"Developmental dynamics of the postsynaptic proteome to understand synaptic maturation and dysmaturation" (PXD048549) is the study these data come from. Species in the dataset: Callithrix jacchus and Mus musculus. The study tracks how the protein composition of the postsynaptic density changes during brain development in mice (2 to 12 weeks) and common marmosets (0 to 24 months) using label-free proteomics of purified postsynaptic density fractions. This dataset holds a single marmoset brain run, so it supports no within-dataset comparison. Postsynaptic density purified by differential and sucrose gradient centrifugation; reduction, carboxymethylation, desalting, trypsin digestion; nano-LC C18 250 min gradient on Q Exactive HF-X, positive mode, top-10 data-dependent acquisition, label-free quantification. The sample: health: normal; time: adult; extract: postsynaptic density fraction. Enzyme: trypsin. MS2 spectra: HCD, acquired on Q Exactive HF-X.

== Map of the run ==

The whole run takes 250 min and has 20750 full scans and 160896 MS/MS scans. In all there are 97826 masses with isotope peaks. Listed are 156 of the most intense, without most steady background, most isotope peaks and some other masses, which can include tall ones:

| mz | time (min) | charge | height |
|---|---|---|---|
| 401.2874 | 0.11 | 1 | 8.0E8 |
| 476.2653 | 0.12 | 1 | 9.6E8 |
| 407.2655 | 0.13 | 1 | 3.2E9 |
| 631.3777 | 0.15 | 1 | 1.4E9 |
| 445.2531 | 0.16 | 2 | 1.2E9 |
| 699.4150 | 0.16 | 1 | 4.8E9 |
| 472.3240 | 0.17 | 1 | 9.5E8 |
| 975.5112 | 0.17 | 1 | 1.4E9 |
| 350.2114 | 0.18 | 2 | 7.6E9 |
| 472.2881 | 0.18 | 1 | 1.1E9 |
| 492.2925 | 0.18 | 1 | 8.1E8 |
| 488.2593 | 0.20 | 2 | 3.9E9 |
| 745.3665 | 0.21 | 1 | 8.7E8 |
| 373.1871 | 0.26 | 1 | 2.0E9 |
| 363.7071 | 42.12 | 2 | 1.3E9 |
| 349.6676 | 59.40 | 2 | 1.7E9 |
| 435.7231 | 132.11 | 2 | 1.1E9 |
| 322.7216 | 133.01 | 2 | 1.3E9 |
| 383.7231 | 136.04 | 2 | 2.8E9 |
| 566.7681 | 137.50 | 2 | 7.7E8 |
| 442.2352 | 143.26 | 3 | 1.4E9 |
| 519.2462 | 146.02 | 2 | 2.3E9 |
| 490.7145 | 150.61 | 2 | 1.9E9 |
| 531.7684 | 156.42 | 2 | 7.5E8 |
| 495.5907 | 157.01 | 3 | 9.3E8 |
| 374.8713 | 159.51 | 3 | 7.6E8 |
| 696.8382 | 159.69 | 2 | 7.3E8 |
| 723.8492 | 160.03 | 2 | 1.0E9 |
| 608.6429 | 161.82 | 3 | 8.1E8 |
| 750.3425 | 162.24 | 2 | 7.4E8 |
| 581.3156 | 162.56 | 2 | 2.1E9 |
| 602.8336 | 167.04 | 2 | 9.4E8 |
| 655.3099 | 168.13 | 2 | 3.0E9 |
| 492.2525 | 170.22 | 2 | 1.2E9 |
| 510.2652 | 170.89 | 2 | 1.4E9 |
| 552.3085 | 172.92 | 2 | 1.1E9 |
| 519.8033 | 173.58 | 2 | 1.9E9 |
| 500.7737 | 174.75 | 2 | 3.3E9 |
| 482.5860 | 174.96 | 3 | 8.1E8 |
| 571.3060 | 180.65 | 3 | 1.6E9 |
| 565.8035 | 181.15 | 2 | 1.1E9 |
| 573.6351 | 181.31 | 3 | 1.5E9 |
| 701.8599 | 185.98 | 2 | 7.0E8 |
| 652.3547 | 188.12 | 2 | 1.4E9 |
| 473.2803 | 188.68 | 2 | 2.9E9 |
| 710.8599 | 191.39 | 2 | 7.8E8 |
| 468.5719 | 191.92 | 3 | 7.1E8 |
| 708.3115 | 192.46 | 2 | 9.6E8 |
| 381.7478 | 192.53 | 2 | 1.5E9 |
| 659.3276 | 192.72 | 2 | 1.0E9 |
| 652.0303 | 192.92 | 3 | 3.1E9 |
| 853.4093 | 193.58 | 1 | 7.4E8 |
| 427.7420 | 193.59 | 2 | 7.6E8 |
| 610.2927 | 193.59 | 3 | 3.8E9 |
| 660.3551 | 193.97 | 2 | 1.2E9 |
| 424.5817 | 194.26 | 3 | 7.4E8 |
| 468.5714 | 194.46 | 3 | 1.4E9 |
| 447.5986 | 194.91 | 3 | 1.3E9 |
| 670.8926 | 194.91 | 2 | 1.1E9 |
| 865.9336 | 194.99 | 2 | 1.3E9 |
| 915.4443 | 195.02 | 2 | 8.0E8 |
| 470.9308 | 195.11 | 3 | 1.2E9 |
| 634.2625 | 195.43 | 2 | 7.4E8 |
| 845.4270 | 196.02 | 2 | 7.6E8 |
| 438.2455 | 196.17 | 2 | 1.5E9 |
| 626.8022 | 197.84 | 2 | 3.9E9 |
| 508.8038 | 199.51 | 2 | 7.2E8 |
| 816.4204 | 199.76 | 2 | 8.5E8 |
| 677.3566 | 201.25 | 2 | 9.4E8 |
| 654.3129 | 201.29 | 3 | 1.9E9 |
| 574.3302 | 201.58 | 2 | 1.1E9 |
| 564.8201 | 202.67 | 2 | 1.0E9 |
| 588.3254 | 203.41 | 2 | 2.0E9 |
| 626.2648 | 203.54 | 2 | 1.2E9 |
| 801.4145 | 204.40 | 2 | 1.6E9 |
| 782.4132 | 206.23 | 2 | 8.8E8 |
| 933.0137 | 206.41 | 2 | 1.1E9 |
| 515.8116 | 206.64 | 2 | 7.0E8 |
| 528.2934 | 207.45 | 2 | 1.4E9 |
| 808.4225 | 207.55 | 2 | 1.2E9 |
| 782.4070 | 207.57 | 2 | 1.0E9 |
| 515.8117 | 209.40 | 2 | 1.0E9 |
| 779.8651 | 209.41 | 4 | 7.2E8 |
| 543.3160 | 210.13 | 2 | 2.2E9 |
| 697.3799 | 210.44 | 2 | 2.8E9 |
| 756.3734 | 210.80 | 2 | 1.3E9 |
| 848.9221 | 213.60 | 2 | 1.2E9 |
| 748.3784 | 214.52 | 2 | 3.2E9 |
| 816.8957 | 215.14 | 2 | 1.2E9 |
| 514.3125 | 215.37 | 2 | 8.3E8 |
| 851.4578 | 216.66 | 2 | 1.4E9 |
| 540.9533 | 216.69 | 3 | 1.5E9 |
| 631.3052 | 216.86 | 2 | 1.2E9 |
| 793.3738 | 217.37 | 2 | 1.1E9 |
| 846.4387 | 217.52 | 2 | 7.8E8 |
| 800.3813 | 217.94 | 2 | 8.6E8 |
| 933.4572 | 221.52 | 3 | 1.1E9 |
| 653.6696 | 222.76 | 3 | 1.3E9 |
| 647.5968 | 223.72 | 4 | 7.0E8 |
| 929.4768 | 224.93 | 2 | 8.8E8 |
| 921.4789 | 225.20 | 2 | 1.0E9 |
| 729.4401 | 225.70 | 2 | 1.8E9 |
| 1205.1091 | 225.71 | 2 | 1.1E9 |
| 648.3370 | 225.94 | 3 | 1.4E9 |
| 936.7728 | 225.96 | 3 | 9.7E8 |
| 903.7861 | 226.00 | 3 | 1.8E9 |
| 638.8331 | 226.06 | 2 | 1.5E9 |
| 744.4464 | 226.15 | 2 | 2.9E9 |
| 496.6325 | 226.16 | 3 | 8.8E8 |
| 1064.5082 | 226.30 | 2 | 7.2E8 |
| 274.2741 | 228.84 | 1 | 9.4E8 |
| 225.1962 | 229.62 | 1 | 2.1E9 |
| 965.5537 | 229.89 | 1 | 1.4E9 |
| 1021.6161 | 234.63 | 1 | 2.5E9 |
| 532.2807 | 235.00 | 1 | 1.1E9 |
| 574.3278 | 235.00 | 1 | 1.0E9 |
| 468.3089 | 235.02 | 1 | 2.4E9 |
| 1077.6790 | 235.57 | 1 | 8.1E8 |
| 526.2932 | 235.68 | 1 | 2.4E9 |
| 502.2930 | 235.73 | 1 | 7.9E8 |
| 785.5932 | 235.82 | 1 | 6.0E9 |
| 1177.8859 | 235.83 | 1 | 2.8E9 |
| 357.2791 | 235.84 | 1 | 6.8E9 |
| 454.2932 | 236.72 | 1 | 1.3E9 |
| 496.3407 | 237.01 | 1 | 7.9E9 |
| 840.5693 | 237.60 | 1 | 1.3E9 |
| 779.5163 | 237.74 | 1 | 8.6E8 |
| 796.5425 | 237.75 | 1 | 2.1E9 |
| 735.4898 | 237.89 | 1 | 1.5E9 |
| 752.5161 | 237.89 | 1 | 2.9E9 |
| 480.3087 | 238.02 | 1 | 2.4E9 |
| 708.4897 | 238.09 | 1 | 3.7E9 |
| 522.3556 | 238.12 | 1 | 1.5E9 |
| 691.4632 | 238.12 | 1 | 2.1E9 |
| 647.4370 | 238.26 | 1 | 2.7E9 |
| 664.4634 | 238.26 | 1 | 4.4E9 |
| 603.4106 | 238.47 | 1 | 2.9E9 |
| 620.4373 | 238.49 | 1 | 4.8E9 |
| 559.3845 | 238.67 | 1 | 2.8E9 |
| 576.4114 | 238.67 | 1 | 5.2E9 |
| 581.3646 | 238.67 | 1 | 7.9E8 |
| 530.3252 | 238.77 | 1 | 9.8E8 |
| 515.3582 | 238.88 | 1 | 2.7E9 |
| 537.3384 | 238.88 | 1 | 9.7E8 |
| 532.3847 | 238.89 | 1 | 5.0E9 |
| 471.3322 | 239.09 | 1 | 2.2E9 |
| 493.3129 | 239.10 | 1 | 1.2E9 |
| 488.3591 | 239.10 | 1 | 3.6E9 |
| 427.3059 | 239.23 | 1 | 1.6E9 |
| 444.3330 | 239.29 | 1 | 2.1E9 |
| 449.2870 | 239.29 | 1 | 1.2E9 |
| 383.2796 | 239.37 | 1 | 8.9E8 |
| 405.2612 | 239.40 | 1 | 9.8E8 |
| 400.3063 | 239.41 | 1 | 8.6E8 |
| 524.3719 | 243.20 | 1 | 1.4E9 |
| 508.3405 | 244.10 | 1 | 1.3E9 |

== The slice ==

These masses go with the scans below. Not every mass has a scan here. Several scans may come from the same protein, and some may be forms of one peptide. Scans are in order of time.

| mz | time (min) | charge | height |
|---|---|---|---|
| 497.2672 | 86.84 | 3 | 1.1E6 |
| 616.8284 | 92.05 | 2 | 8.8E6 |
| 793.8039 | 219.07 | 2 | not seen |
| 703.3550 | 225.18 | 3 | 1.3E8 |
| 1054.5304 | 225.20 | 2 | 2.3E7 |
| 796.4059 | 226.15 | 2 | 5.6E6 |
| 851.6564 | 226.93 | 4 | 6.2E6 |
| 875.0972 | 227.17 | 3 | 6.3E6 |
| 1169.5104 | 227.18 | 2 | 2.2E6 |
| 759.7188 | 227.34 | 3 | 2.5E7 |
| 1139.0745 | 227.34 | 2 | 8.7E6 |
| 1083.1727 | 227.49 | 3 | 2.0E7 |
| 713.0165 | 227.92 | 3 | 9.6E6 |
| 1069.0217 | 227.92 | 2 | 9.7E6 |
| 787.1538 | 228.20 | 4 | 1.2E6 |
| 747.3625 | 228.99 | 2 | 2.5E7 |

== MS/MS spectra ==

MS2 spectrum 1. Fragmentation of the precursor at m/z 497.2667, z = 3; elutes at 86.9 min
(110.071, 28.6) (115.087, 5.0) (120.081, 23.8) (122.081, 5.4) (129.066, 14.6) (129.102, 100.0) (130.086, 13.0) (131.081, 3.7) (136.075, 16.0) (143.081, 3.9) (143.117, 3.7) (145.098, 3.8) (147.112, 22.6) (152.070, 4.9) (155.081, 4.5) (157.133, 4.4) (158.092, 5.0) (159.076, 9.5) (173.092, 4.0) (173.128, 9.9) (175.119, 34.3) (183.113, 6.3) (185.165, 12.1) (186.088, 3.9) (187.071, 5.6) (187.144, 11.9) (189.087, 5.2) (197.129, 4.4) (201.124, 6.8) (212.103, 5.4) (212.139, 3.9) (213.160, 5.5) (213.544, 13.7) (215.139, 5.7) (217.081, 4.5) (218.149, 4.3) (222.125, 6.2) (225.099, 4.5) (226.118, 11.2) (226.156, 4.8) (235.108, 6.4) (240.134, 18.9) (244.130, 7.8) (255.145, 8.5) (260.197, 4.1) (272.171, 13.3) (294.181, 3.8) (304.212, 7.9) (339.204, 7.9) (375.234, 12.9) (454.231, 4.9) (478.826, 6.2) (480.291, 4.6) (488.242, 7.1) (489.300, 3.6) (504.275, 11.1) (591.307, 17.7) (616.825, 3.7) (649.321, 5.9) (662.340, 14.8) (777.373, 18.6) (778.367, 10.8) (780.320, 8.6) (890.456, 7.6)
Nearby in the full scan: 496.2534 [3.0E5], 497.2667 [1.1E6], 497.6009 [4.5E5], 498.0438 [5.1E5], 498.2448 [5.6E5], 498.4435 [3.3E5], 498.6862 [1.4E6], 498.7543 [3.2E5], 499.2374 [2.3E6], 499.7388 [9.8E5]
ID: EKVDKLDASESLR [firm, 99%]
Source protein: Clathrin heavy chain (CLTC, A0A8I4A0I6)
Annotated peaks: y1-NH3 158.09; y1 175.12; b2-H2O 240.13; y4-NH3 2+ 244.13; b3-H2O 339.20; y3 375.23; b4-H2O 454.23; y4 504.28; y5 591.31; y11 2+ 616.83; y6 662.34; y7 777.37; y8 890.46

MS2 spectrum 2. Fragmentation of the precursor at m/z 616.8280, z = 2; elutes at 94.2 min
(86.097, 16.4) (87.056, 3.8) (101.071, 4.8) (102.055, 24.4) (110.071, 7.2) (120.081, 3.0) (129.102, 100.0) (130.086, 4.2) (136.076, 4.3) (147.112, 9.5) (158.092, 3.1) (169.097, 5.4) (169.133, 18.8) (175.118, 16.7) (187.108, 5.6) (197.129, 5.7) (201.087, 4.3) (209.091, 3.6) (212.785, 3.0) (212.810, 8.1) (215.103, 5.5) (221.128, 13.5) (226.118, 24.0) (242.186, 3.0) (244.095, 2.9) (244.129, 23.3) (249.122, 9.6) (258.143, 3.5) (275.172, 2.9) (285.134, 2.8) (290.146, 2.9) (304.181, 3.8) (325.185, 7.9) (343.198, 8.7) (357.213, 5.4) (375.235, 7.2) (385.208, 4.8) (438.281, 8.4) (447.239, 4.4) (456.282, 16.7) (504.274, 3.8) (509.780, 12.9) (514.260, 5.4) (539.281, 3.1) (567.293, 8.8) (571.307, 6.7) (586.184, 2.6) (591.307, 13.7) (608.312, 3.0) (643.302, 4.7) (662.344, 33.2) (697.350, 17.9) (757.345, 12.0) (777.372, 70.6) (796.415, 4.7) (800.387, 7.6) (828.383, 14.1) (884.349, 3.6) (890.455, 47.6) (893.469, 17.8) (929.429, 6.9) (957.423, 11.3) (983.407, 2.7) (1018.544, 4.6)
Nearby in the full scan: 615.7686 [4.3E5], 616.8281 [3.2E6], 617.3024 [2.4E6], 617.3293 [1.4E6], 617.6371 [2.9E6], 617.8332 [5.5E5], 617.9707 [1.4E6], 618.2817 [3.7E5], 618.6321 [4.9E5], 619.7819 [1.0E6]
Against scan 1, this peptide measures about 257.14 Da lighter. The peaks in common include scan 1's y1, y3, y4, y5, y6, y7 and y8.
ID: VDKLDASESLR [firm, 99%]
Source protein: Clathrin heavy chain (CLTC, A0A8I4A0I6)
Annotated peaks: imm L/I 86.10; imm E 102.06; y1-NH3 158.09; y1 175.12; a2 187.11; b2 215.10; b3-H2O 325.19; b3 343.20; internal-DKL 357.21; y3 375.24; b4 456.28; y4 504.27; y9 2+ 509.78; y10 2+ 567.29; b5 571.31; y5 591.31; parent-NH3 2+ 608.31; y6 662.34; y7 777.37; y8 890.46; y9 1018.54
Looks chimeric with: LREDENAEPVGTTYQK (3+), giving y1 147.11; y2 275.17; b4 514.26; y4 539.28; b5 643.30; y6 697.35; b6 757.35; y7 796.42; b7 828.38; y8 893.47; b8 957.42

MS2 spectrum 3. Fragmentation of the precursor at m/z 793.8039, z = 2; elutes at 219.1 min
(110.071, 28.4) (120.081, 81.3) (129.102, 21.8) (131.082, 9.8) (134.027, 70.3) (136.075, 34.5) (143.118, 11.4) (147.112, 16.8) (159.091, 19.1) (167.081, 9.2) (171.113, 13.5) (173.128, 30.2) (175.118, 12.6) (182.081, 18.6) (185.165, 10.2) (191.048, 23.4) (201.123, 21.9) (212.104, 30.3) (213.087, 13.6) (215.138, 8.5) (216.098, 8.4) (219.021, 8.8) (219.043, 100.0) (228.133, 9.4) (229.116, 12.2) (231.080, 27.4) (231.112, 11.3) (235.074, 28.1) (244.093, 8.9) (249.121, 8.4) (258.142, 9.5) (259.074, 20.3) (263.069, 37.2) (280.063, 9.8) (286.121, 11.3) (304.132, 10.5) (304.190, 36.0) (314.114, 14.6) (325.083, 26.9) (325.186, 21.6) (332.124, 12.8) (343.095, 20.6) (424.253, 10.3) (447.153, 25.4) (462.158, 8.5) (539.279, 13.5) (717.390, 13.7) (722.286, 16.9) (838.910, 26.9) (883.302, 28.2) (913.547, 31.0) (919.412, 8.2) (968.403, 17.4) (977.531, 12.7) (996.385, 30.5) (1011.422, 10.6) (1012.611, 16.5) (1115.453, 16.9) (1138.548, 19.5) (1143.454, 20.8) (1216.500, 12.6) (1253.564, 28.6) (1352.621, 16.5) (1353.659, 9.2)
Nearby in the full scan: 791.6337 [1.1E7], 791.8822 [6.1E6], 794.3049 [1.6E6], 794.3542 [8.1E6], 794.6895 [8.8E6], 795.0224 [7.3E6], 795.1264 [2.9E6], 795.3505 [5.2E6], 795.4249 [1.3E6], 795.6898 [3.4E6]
ID: REC(+58.01)FGAC(+58.01)LFTC(+58.01)Y [good, 90%]
Source protein: Clathrin heavy chain (CLTC, A0A8I4A0I6)
Annotated peaks: imm F 120.08; imm Y 136.08; y1 182.08; y2-H2O 325.08; y2 343.10; b6 722.29; b7 883.30; b8 996.39; a9 1115.45; b9 1143.45

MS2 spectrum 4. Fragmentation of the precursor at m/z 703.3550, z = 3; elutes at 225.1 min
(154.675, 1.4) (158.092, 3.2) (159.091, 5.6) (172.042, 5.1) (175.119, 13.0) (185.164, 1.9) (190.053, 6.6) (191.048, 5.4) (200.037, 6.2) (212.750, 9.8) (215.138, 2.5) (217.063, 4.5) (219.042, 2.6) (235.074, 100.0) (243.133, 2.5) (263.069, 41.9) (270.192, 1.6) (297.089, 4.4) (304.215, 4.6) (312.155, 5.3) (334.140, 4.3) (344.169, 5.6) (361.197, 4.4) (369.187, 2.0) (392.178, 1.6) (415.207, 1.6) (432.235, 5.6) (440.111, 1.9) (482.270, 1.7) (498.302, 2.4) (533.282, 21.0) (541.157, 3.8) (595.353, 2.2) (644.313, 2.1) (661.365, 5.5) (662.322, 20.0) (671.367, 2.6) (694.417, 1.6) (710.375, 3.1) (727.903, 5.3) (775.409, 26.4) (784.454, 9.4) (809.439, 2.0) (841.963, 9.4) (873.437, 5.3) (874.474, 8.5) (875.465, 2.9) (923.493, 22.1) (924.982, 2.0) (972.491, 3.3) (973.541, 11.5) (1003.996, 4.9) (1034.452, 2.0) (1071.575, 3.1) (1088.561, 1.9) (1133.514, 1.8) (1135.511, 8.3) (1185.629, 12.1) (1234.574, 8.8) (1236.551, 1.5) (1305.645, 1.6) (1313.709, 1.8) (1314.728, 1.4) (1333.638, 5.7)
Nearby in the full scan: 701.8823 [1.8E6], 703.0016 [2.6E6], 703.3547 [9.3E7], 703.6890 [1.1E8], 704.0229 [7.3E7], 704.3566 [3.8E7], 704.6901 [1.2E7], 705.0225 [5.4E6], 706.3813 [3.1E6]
ID: TC(+58.01)YDLLRPDVVLETAWR [firm, 99%]
Source protein: Clathrin heavy chain (CLTC, A0A8I4A0I6)
Annotated peaks: y1-NH3 158.09; imm W 159.09; y1 175.12; internal-LE-CO 215.14; a2 235.07; internal-LE 243.13; b2 263.07; internal-LR 270.19; internal-PDV 312.16; y2-NH3 344.17; y2 361.20; internal-RPD 369.19; internal-YDL 392.18; y3-NH3 415.21; y3 432.24; internal-C(+58.01)YD 440.11; internal-LRPD 482.27; internal-DLLR 498.30; y4 533.28; b4 541.16; y5-H2O 644.31; y5 662.32; y11 2+ 671.37; y12 2+ 727.90; y6 775.41; y13 2+ 784.45; y14 2+ 841.96; y7 874.47; y15 2+ 923.49; y8 973.54; y16 2+ 1004.00; y9 1088.56; b9 1135.51; y10 1185.63; b10 1234.57; a11 1305.65; b11 1333.64

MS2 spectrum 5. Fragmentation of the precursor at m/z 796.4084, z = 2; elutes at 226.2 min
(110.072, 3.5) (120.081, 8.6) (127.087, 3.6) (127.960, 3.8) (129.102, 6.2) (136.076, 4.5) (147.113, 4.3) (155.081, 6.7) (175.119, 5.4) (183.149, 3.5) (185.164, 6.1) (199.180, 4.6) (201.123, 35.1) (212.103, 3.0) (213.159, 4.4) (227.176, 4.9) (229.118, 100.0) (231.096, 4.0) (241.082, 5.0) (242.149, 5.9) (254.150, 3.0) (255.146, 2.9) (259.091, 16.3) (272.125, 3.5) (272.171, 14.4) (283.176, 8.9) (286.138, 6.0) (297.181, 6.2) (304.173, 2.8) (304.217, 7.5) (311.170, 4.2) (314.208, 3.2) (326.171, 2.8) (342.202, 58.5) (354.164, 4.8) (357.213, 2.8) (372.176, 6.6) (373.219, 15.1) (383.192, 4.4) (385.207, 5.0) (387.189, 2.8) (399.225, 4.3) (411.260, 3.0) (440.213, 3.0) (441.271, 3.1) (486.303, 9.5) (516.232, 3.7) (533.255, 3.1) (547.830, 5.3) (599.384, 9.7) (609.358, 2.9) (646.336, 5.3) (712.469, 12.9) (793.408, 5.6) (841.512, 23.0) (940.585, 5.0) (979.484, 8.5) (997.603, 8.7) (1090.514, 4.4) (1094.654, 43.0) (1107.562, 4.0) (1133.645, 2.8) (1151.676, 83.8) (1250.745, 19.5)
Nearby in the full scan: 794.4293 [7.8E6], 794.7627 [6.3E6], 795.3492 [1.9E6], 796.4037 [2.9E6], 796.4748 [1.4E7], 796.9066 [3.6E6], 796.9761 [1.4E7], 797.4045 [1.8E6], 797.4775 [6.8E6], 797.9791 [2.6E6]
ID: EELLQWFLQEEK [good, 90%]
Source protein: Clathrin heavy chain (CLTC, A0A8I4A0I6)
Annotated peaks: imm F 120.08; y1-H2O 129.10; y1 147.11; a2 231.10; b2-H2O 241.08; b2 259.09; b3-H2O 354.16; b3 372.18; y3-H2O 387.19; y4-NH3 516.23; y4 533.26; y5 646.34; y6 793.41; y7 979.48; y8-NH3 1090.51

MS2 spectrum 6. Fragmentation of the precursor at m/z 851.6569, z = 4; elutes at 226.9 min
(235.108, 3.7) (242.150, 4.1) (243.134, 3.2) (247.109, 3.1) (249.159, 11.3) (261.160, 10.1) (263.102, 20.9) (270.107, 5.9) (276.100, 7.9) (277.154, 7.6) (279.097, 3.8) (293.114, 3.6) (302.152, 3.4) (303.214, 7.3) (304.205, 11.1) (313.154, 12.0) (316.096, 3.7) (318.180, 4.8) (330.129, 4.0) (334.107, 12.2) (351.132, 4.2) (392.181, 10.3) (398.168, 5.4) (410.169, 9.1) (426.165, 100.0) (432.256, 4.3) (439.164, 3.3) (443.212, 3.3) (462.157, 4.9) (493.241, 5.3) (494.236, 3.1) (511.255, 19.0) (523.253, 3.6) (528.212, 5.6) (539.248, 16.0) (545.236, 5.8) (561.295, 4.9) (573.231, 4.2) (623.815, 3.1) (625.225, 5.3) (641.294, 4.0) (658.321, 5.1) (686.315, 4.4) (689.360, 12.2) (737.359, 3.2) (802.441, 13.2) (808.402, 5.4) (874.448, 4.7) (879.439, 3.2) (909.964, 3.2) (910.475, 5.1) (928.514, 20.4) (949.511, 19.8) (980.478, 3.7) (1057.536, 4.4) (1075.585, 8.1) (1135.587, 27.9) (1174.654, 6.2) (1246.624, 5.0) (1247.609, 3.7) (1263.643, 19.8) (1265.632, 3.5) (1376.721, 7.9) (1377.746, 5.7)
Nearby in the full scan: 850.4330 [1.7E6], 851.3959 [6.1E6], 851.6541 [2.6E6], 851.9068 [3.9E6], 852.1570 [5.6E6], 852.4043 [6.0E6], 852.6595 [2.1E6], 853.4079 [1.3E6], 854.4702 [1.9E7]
ID: DAM(+15.99)QYASESKDTELAEELLQWFLQEEKR [firm, 99%]
Source protein: Clathrin heavy chain (CLTC, A0A8I4A0I6)
Annotated peaks: b3-CH4SO 270.11; y2 303.21; b3-H2O 316.10; internal-AEE 330.13; b3 334.11; b4-CH4SO 398.17; y3 432.26; internal-M(+15.99)QY 439.16; internal-ELAE 443.21; b4 462.16; y4 561.30; y9-NH3 2+ 623.82; b5 625.23; y5 689.36; y6 802.44; y13 2+ 874.45; y14 2+ 909.96; y7 949.51; y8 1135.59; y20 2+ 1246.62; y9 1263.64; y10 1376.72

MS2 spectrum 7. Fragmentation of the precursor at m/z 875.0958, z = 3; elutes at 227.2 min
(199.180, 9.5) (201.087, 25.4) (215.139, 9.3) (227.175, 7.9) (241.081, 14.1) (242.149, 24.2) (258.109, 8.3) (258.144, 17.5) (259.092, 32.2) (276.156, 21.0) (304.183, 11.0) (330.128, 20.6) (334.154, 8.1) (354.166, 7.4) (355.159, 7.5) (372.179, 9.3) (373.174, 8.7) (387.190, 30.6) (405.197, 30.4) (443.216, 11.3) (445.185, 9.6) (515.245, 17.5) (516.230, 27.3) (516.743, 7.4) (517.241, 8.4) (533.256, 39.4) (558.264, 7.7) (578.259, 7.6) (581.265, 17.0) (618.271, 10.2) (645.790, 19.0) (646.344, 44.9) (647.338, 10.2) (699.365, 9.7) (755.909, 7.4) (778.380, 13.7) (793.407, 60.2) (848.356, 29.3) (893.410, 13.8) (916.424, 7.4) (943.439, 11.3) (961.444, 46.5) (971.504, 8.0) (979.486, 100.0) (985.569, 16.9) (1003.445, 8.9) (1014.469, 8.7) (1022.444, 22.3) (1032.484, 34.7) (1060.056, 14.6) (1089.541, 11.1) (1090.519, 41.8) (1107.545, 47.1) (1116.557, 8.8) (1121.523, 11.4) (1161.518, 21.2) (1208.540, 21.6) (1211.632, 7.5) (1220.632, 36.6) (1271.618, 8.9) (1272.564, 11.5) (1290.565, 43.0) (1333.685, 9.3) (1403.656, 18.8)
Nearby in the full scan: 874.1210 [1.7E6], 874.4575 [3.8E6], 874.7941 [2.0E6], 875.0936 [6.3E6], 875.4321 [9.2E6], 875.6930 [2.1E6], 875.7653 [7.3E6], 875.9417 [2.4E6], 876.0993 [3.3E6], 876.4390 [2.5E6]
Relative to scan 5, the neutral mass is about 1031.46 Da heavier. Shared peaks include scan 5's y4, y5, y6 and y7. Moved by the same mass: scan 5's b2 to 1290.57 (b12 here), b3 to 1403.66 (b13 here).
ID: ASESKDTELAEELLQWFLQEEK [firm, 98%]
Source protein: Clathrin heavy chain (CLTC, A0A8I4A0I6)
Annotated peaks: internal-LL-CO 199.18; internal-AE 201.09; internal-LL 227.18; internal-EE-H2O 241.08; internal-LQ 242.15; internal-QE 258.11; y2-H2O 258.14; internal-EE 259.09; y2 276.16; internal-AEE 330.13; internal-WF 334.15; y3-H2O 387.19; y3 405.20; internal-ELAE 443.22; y4-H2O 515.25; y4-NH3 516.23; b10 2+ 516.74; b10 2+ iso1 517.24; y4 533.26; b11 2+ 581.27; b6 618.27; b12 2+ 645.79; y5 646.34; y6 793.41; b8 848.36; b9-H2O 943.44; b9 961.44; y7 979.49; b10-H2O 1014.47; b10 1032.48; y8-H2O 1089.54; y8-NH3 1090.52; y8 1107.55; y18-NH3 2+ 1116.56; b11 1161.52; y9 1220.63; b12-H2O 1272.56; b12 1290.57; b13 1403.66

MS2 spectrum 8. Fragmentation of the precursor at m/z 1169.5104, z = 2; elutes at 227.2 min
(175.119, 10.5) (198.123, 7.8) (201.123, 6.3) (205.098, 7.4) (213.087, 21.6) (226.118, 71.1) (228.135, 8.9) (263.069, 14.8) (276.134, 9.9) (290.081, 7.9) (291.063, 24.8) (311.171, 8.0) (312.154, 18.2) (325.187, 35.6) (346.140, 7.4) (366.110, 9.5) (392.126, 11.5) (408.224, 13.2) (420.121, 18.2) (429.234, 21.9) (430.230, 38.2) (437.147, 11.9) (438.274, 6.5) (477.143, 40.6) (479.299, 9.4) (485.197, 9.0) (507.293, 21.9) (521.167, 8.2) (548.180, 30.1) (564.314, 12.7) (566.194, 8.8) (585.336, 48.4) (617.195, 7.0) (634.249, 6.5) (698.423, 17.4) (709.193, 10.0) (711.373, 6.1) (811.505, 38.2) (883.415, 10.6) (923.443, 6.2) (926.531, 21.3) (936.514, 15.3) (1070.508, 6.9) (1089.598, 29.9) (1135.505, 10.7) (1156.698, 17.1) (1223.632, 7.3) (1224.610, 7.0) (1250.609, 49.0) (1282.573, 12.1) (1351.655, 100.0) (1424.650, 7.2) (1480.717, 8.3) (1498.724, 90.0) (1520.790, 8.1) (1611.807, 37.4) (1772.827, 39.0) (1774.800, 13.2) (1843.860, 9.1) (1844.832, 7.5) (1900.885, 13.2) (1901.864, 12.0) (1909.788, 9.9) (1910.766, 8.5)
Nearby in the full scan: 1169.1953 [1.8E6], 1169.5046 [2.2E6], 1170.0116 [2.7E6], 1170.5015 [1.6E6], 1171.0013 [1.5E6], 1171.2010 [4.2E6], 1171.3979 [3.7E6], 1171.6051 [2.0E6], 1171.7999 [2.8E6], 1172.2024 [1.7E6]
ID: EC(+58.01)FGAC(+58.01)LFTC(+58.01)YDLLRPDVV [firm, 99%]
Source protein: Clathrin heavy chain (CLTC, A0A8I4A0I6)
Annotated peaks: internal-FG 205.10; internal-PD 213.09; a2 263.07; internal-FGA 276.13; internal-GAC(+58.01) 290.08; b2 291.06; internal-PDV 312.15; internal-C(+58.01)FG 366.11; b3-H2O 420.12; y4 429.23; internal-C(+58.01)FGA 437.15; b4-H2O 477.14; b5-H2O 548.18; b5 566.19; y5 585.34; y6 698.42; b6-H2O 709.19; y7 811.51; y8 926.53; y9 1089.60; y10 1250.61; y11 1351.66; y12-H2O 1480.72; y12 1498.72; y13 1611.81; y14 1772.83; y15 1843.86; y16 1900.89; b15 1909.79

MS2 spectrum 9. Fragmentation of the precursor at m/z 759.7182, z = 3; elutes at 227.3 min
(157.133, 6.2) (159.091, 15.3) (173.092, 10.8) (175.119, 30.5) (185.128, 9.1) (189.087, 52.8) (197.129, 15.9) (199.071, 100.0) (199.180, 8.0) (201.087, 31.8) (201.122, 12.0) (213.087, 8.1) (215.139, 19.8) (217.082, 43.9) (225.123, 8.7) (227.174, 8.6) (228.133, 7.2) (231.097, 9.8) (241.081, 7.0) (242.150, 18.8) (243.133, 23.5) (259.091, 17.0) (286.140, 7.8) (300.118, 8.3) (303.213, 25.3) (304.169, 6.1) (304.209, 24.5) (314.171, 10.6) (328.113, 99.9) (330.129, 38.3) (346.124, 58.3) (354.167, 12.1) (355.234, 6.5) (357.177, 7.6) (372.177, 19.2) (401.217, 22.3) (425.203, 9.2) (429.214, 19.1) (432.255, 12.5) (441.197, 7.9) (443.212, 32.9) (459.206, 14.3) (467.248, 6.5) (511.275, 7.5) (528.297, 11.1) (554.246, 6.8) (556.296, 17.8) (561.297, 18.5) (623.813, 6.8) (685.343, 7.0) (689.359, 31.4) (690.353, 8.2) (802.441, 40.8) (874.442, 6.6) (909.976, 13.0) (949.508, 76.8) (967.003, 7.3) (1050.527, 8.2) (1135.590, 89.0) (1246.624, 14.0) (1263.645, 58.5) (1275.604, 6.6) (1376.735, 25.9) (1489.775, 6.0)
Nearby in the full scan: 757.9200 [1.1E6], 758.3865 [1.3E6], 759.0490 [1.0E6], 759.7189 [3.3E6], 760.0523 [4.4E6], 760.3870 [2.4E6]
Against scan 6, this peptide measures about 1126.47 Da lighter. Recurring here: that scan's y5, y6, y7, y8, y9, y10, y13 2+ and y14 2+.
ID: DTELAEELLQWFLQEEKR [firm, 99%]
Source protein: Clathrin heavy chain (CLTC, A0A8I4A0I6)
Annotated peaks: internal-LA-CO 157.13; imm W 159.09; internal-AE-CO 173.09; y1 175.12; internal-LA 185.13; a2 189.09; b2-H2O 199.07; internal-LL-CO 199.18; internal-AE 201.09; internal-TE-H2O 213.09; internal-EL-CO 215.14; b2 217.08; internal-EL-H2O 225.12; internal-LL 227.17; internal-TE 231.10; internal-EE-H2O 241.08; internal-LQ 242.15; internal-EL 243.13; internal-EE 259.09; y2 303.21; internal-ELA 314.17; b3-H2O 328.11; internal-AEE 330.13; b3 346.12; internal-EEL-H2O 354.17; internal-LLQ 355.23; internal-EEL 372.18; y3 432.26; b4-H2O 441.20; internal-ELAE 443.21; b4 459.21; y4 561.30; y9-NH3 2+ 623.81; y5 689.36; y6 802.44; y13 2+ 874.44; y14 2+ 909.98; y7 949.51; y8 1135.59; y9-NH3 1246.62; y9 1263.65; y10 1376.74

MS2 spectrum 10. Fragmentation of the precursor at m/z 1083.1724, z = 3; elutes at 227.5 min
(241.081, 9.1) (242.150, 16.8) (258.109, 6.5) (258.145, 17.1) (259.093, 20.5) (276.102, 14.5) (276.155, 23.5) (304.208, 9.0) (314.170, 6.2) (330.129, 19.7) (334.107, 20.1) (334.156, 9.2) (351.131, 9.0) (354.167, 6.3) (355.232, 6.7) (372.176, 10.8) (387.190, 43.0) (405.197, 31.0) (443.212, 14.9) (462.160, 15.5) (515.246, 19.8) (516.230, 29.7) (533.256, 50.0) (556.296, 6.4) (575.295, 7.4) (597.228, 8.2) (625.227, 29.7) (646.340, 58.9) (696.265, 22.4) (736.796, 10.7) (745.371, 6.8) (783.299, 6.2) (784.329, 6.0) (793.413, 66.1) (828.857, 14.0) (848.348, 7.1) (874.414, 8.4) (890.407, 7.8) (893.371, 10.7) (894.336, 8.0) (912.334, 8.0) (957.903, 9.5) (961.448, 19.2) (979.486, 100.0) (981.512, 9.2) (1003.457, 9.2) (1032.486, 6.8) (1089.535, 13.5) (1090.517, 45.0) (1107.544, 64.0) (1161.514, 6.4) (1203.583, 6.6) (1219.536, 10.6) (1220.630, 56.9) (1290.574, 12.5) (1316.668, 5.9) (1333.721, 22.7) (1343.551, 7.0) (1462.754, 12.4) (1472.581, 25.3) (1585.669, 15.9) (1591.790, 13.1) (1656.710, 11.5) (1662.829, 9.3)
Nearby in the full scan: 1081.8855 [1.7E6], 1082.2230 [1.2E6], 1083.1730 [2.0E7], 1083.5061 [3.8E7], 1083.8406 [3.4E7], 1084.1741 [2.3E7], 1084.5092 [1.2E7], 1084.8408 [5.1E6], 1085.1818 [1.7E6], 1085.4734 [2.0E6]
Against scan 6, the neutral mass is about 156.10 Da lighter. Shared peaks include that scan's b3, b4 and b5. Moved by the same mass: that scan's y3 to 276.16 (y2 here), y4 to 405.20 (y3 here), y5 to 533.26 (y4 here), y6 to 646.34 (y5 here), y7 to 793.41 (y6 here).
ID: DAM(+15.99)QYASESKDTELAEELLQWFLQEEK [firm, 99%]
Source protein: Clathrin heavy chain (CLTC, A0A8I4A0I6)
Annotated peaks: internal-EE-H2O 241.08; internal-LQ 242.15; internal-QE 258.11; y2-H2O 258.15; internal-EE 259.09; internal-M(+15.99)Q 276.10; y2 276.16; internal-ELA 314.17; internal-AEE 330.13; b3 334.11; internal-WF 334.16; internal-EEL-H2O 354.17; internal-LLQ 355.23; internal-EEL 372.18; y3-H2O 387.19; y3 405.20; internal-ELAE 443.21; b4 462.16; y4-H2O 515.25; y4-NH3 516.23; y4 533.26; internal-LQWF 575.30; b5 625.23; y5 646.34; b6 696.27; b13 2+ 736.80; b7 783.30; b14-H2O 2+ 784.33; y6 793.41; b15 2+ 828.86; b16 2+ 893.37; b8-H2O 894.34; b8 912.33; b17 2+ 957.90; y7 979.49; y8-H2O 1089.54; y8-NH3 1090.52; y8 1107.54; b21-NH3 2+ 1219.54; y9 1220.63; y10 1333.72; b12 1343.55; y11 1462.75; b13 1472.58; b14 1585.67; y12 1591.79; b15 1656.71; y13 1662.83

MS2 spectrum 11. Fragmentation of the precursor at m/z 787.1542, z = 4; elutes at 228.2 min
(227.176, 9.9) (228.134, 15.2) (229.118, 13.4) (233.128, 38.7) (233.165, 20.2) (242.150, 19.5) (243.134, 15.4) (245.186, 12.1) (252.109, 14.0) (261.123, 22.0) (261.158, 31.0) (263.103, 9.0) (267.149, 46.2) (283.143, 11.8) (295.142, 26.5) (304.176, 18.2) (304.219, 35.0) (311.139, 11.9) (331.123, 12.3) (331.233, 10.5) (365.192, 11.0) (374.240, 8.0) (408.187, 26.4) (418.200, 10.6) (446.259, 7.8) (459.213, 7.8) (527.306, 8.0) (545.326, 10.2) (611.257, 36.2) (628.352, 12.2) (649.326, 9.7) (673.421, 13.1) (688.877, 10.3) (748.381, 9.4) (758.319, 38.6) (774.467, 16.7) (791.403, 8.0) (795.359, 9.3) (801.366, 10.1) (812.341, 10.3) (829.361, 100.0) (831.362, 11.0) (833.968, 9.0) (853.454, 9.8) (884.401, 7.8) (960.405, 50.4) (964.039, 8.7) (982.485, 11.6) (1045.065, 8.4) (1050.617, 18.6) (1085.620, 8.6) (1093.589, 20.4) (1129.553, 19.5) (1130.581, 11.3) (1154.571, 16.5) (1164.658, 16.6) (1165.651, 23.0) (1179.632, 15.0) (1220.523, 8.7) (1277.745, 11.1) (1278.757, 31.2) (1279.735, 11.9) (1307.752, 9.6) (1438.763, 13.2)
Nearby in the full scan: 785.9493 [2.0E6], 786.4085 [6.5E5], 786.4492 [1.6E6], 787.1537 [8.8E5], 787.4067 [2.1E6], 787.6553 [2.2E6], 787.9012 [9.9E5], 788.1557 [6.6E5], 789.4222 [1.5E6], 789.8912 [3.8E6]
ID: HNIMDFAMPYFIQVMKEYLTKVDAIK [firm, 99%]
Source protein: Clathrin heavy chain (CLTC, A0A8I4A0I6)
Annotated peaks: b2 252.11; y3 331.23; b3 365.19; internal-PYF 408.19; y4 446.26; y5 545.33; b5 611.26; internal-PYFIQ 649.33; y6 673.42; b6 758.32; y7 774.47; a7 801.37; b7-NH3 812.34; b7 829.36; b8 960.41; y17 2+ 1045.07; y9 1050.62; y18 2+ 1093.59; b10 1220.52; y11 1307.75

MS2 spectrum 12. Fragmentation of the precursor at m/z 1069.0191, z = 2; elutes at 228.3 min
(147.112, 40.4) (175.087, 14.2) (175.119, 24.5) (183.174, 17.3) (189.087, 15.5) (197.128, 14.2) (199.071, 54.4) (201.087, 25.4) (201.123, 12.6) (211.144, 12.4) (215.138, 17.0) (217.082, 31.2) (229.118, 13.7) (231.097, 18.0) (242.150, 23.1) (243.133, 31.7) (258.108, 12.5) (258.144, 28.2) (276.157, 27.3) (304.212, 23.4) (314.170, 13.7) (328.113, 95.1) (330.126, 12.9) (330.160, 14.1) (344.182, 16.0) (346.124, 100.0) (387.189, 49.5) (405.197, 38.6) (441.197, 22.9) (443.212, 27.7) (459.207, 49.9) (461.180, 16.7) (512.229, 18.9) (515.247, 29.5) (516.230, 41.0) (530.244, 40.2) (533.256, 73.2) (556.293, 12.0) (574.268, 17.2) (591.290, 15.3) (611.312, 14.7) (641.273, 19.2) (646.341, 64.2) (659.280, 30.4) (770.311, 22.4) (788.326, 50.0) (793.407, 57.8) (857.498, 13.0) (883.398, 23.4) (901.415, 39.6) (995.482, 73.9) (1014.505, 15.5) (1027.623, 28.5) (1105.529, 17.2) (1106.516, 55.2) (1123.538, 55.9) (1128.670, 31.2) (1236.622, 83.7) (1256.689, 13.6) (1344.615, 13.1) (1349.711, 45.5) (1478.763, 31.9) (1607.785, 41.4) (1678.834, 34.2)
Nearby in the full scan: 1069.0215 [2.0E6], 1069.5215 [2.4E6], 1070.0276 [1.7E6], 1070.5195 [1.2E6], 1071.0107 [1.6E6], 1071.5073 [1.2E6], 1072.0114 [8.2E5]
Against scan 10, the neutral mass is about 1110.47 Da lighter. Shared peaks include that scan's y2, y3, y4, y5 and y6.
ID: DTELAEELLQW(+15.99)FLQEEK [good, 90%]
Source protein: Clathrin heavy chain (CLTC, A0A8I4A0I6)
Annotated peaks: y1 147.11; a2 189.09; b2-H2O 199.07; internal-AE 201.09; internal-EL-CO 215.14; b2 217.08; internal-TE 231.10; internal-LQ 242.15; internal-EL 243.13; internal-QE 258.11; y2-H2O 258.14; y2 276.16; internal-ELA 314.17; b3-H2O 328.11; internal-AEE 330.13; internal-TEL 344.18; b3 346.12; y3-H2O 387.19; y3 405.20; b4-H2O 441.20; internal-ELAE 443.21; b4 459.21; b5-H2O 512.23; y4-H2O 515.25; y4-NH3 516.23; b5 530.24; y4 533.26; internal-LQW(+15.99)F 591.29; b6-H2O 641.27; y5 646.34; b6 659.28; b7-H2O 770.31; b7 788.33; y6 793.41; b8-H2O 883.40; b8 901.42; y7 995.48; b9 1014.51; y8-H2O 1105.53; y8-NH3 1106.52; y8 1123.54; y9 1236.62; y10 1349.71; y11 1478.76; y12 1607.79; y13 1678.83

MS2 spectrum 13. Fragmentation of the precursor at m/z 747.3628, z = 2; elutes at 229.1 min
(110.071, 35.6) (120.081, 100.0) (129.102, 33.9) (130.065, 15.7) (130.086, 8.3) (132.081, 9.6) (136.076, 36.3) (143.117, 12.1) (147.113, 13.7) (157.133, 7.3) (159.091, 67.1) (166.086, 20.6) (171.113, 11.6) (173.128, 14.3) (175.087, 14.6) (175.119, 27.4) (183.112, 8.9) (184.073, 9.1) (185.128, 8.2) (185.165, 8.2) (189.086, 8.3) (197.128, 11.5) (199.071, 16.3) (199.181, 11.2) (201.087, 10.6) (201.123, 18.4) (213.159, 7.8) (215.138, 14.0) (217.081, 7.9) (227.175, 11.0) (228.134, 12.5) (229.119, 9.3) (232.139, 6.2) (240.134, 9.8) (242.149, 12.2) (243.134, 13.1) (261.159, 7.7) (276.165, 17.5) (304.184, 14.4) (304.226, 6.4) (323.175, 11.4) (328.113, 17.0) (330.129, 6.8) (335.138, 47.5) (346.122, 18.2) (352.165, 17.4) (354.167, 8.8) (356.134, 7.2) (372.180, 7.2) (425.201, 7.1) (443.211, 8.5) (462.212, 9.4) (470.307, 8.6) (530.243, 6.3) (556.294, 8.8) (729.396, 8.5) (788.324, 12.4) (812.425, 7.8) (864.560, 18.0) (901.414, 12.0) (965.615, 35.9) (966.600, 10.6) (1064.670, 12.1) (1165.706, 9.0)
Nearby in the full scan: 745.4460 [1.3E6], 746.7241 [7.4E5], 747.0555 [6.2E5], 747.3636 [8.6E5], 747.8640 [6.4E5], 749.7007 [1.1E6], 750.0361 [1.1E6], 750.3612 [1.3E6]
Compared with scan 9, the neutral mass is about 783.42 Da lighter. Recurring here: that scan's b2 and b3. Moved by the same mass: scan 9's y7 to 166.09 (y1 here), y8 to 352.17 (y2 here).
ID: DTELAEELLQWF [firm, 99%]
Source protein: Clathrin heavy chain (CLTC, A0A8I4A0I6)
Annotated peaks: imm F 120.08; imm W 159.09; y1 166.09; a2 189.09; b2-H2O 199.07; b2 217.08; b3-H2O 328.11; internal-AEE 330.13; b3 346.12; y2 352.17; internal-ELAE 443.21; y3-H2O 462.21; b5 530.24; b7 788.32; b8 901.41

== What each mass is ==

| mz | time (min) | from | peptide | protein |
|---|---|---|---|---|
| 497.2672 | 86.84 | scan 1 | EKVDKLDASESLR | CLTC |
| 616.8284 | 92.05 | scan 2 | VDKLDASESLR | CLTC |
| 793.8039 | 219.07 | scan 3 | REC(+58.01)FGAC(+58.01)LFTC(+58.01)Y | CLTC |
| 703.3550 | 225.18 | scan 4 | TC(+58.01)YDLLRPDVVLETAWR | CLTC |
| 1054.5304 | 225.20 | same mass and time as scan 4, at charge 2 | TC(+58.01)YDLLRPDVVLETAWR | CLTC |
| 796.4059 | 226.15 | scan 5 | EELLQWFLQEEK | CLTC |
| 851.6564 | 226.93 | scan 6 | DAM(+15.99)QYASESKDTELAEELLQWFLQEEKR | CLTC |
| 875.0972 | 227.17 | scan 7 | ASESKDTELAEELLQWFLQEEK | CLTC |
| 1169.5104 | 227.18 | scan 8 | EC(+58.01)FGAC(+58.01)LFTC(+58.01)YDLLRPDVV | CLTC |
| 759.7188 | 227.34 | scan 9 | DTELAEELLQWFLQEEKR | CLTC |
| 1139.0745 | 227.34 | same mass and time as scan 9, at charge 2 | DTELAEELLQWFLQEEKR | CLTC |
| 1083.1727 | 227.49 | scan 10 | DAM(+15.99)QYASESKDTELAEELLQWFLQEEK | CLTC |
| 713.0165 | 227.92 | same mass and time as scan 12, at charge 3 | DTELAEELLQW(+15.99)FLQEEK | CLTC |
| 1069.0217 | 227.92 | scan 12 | DTELAEELLQW(+15.99)FLQEEK | CLTC |
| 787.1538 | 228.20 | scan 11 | HNIMDFAMPYFIQVMKEYLTKVDAIK | CLTC |
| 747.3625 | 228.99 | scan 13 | DTELAEELLQWF | CLTC |

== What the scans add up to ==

- Scans 1, 2, 3, 4, 5, 6, 7, 8, 9, 10, 11, 12 and 13: 13 peptides of Clathrin heavy chain (CLTC, A0A8I4A0I6). These scans cover residues 1540-1631 of its 1686 residues.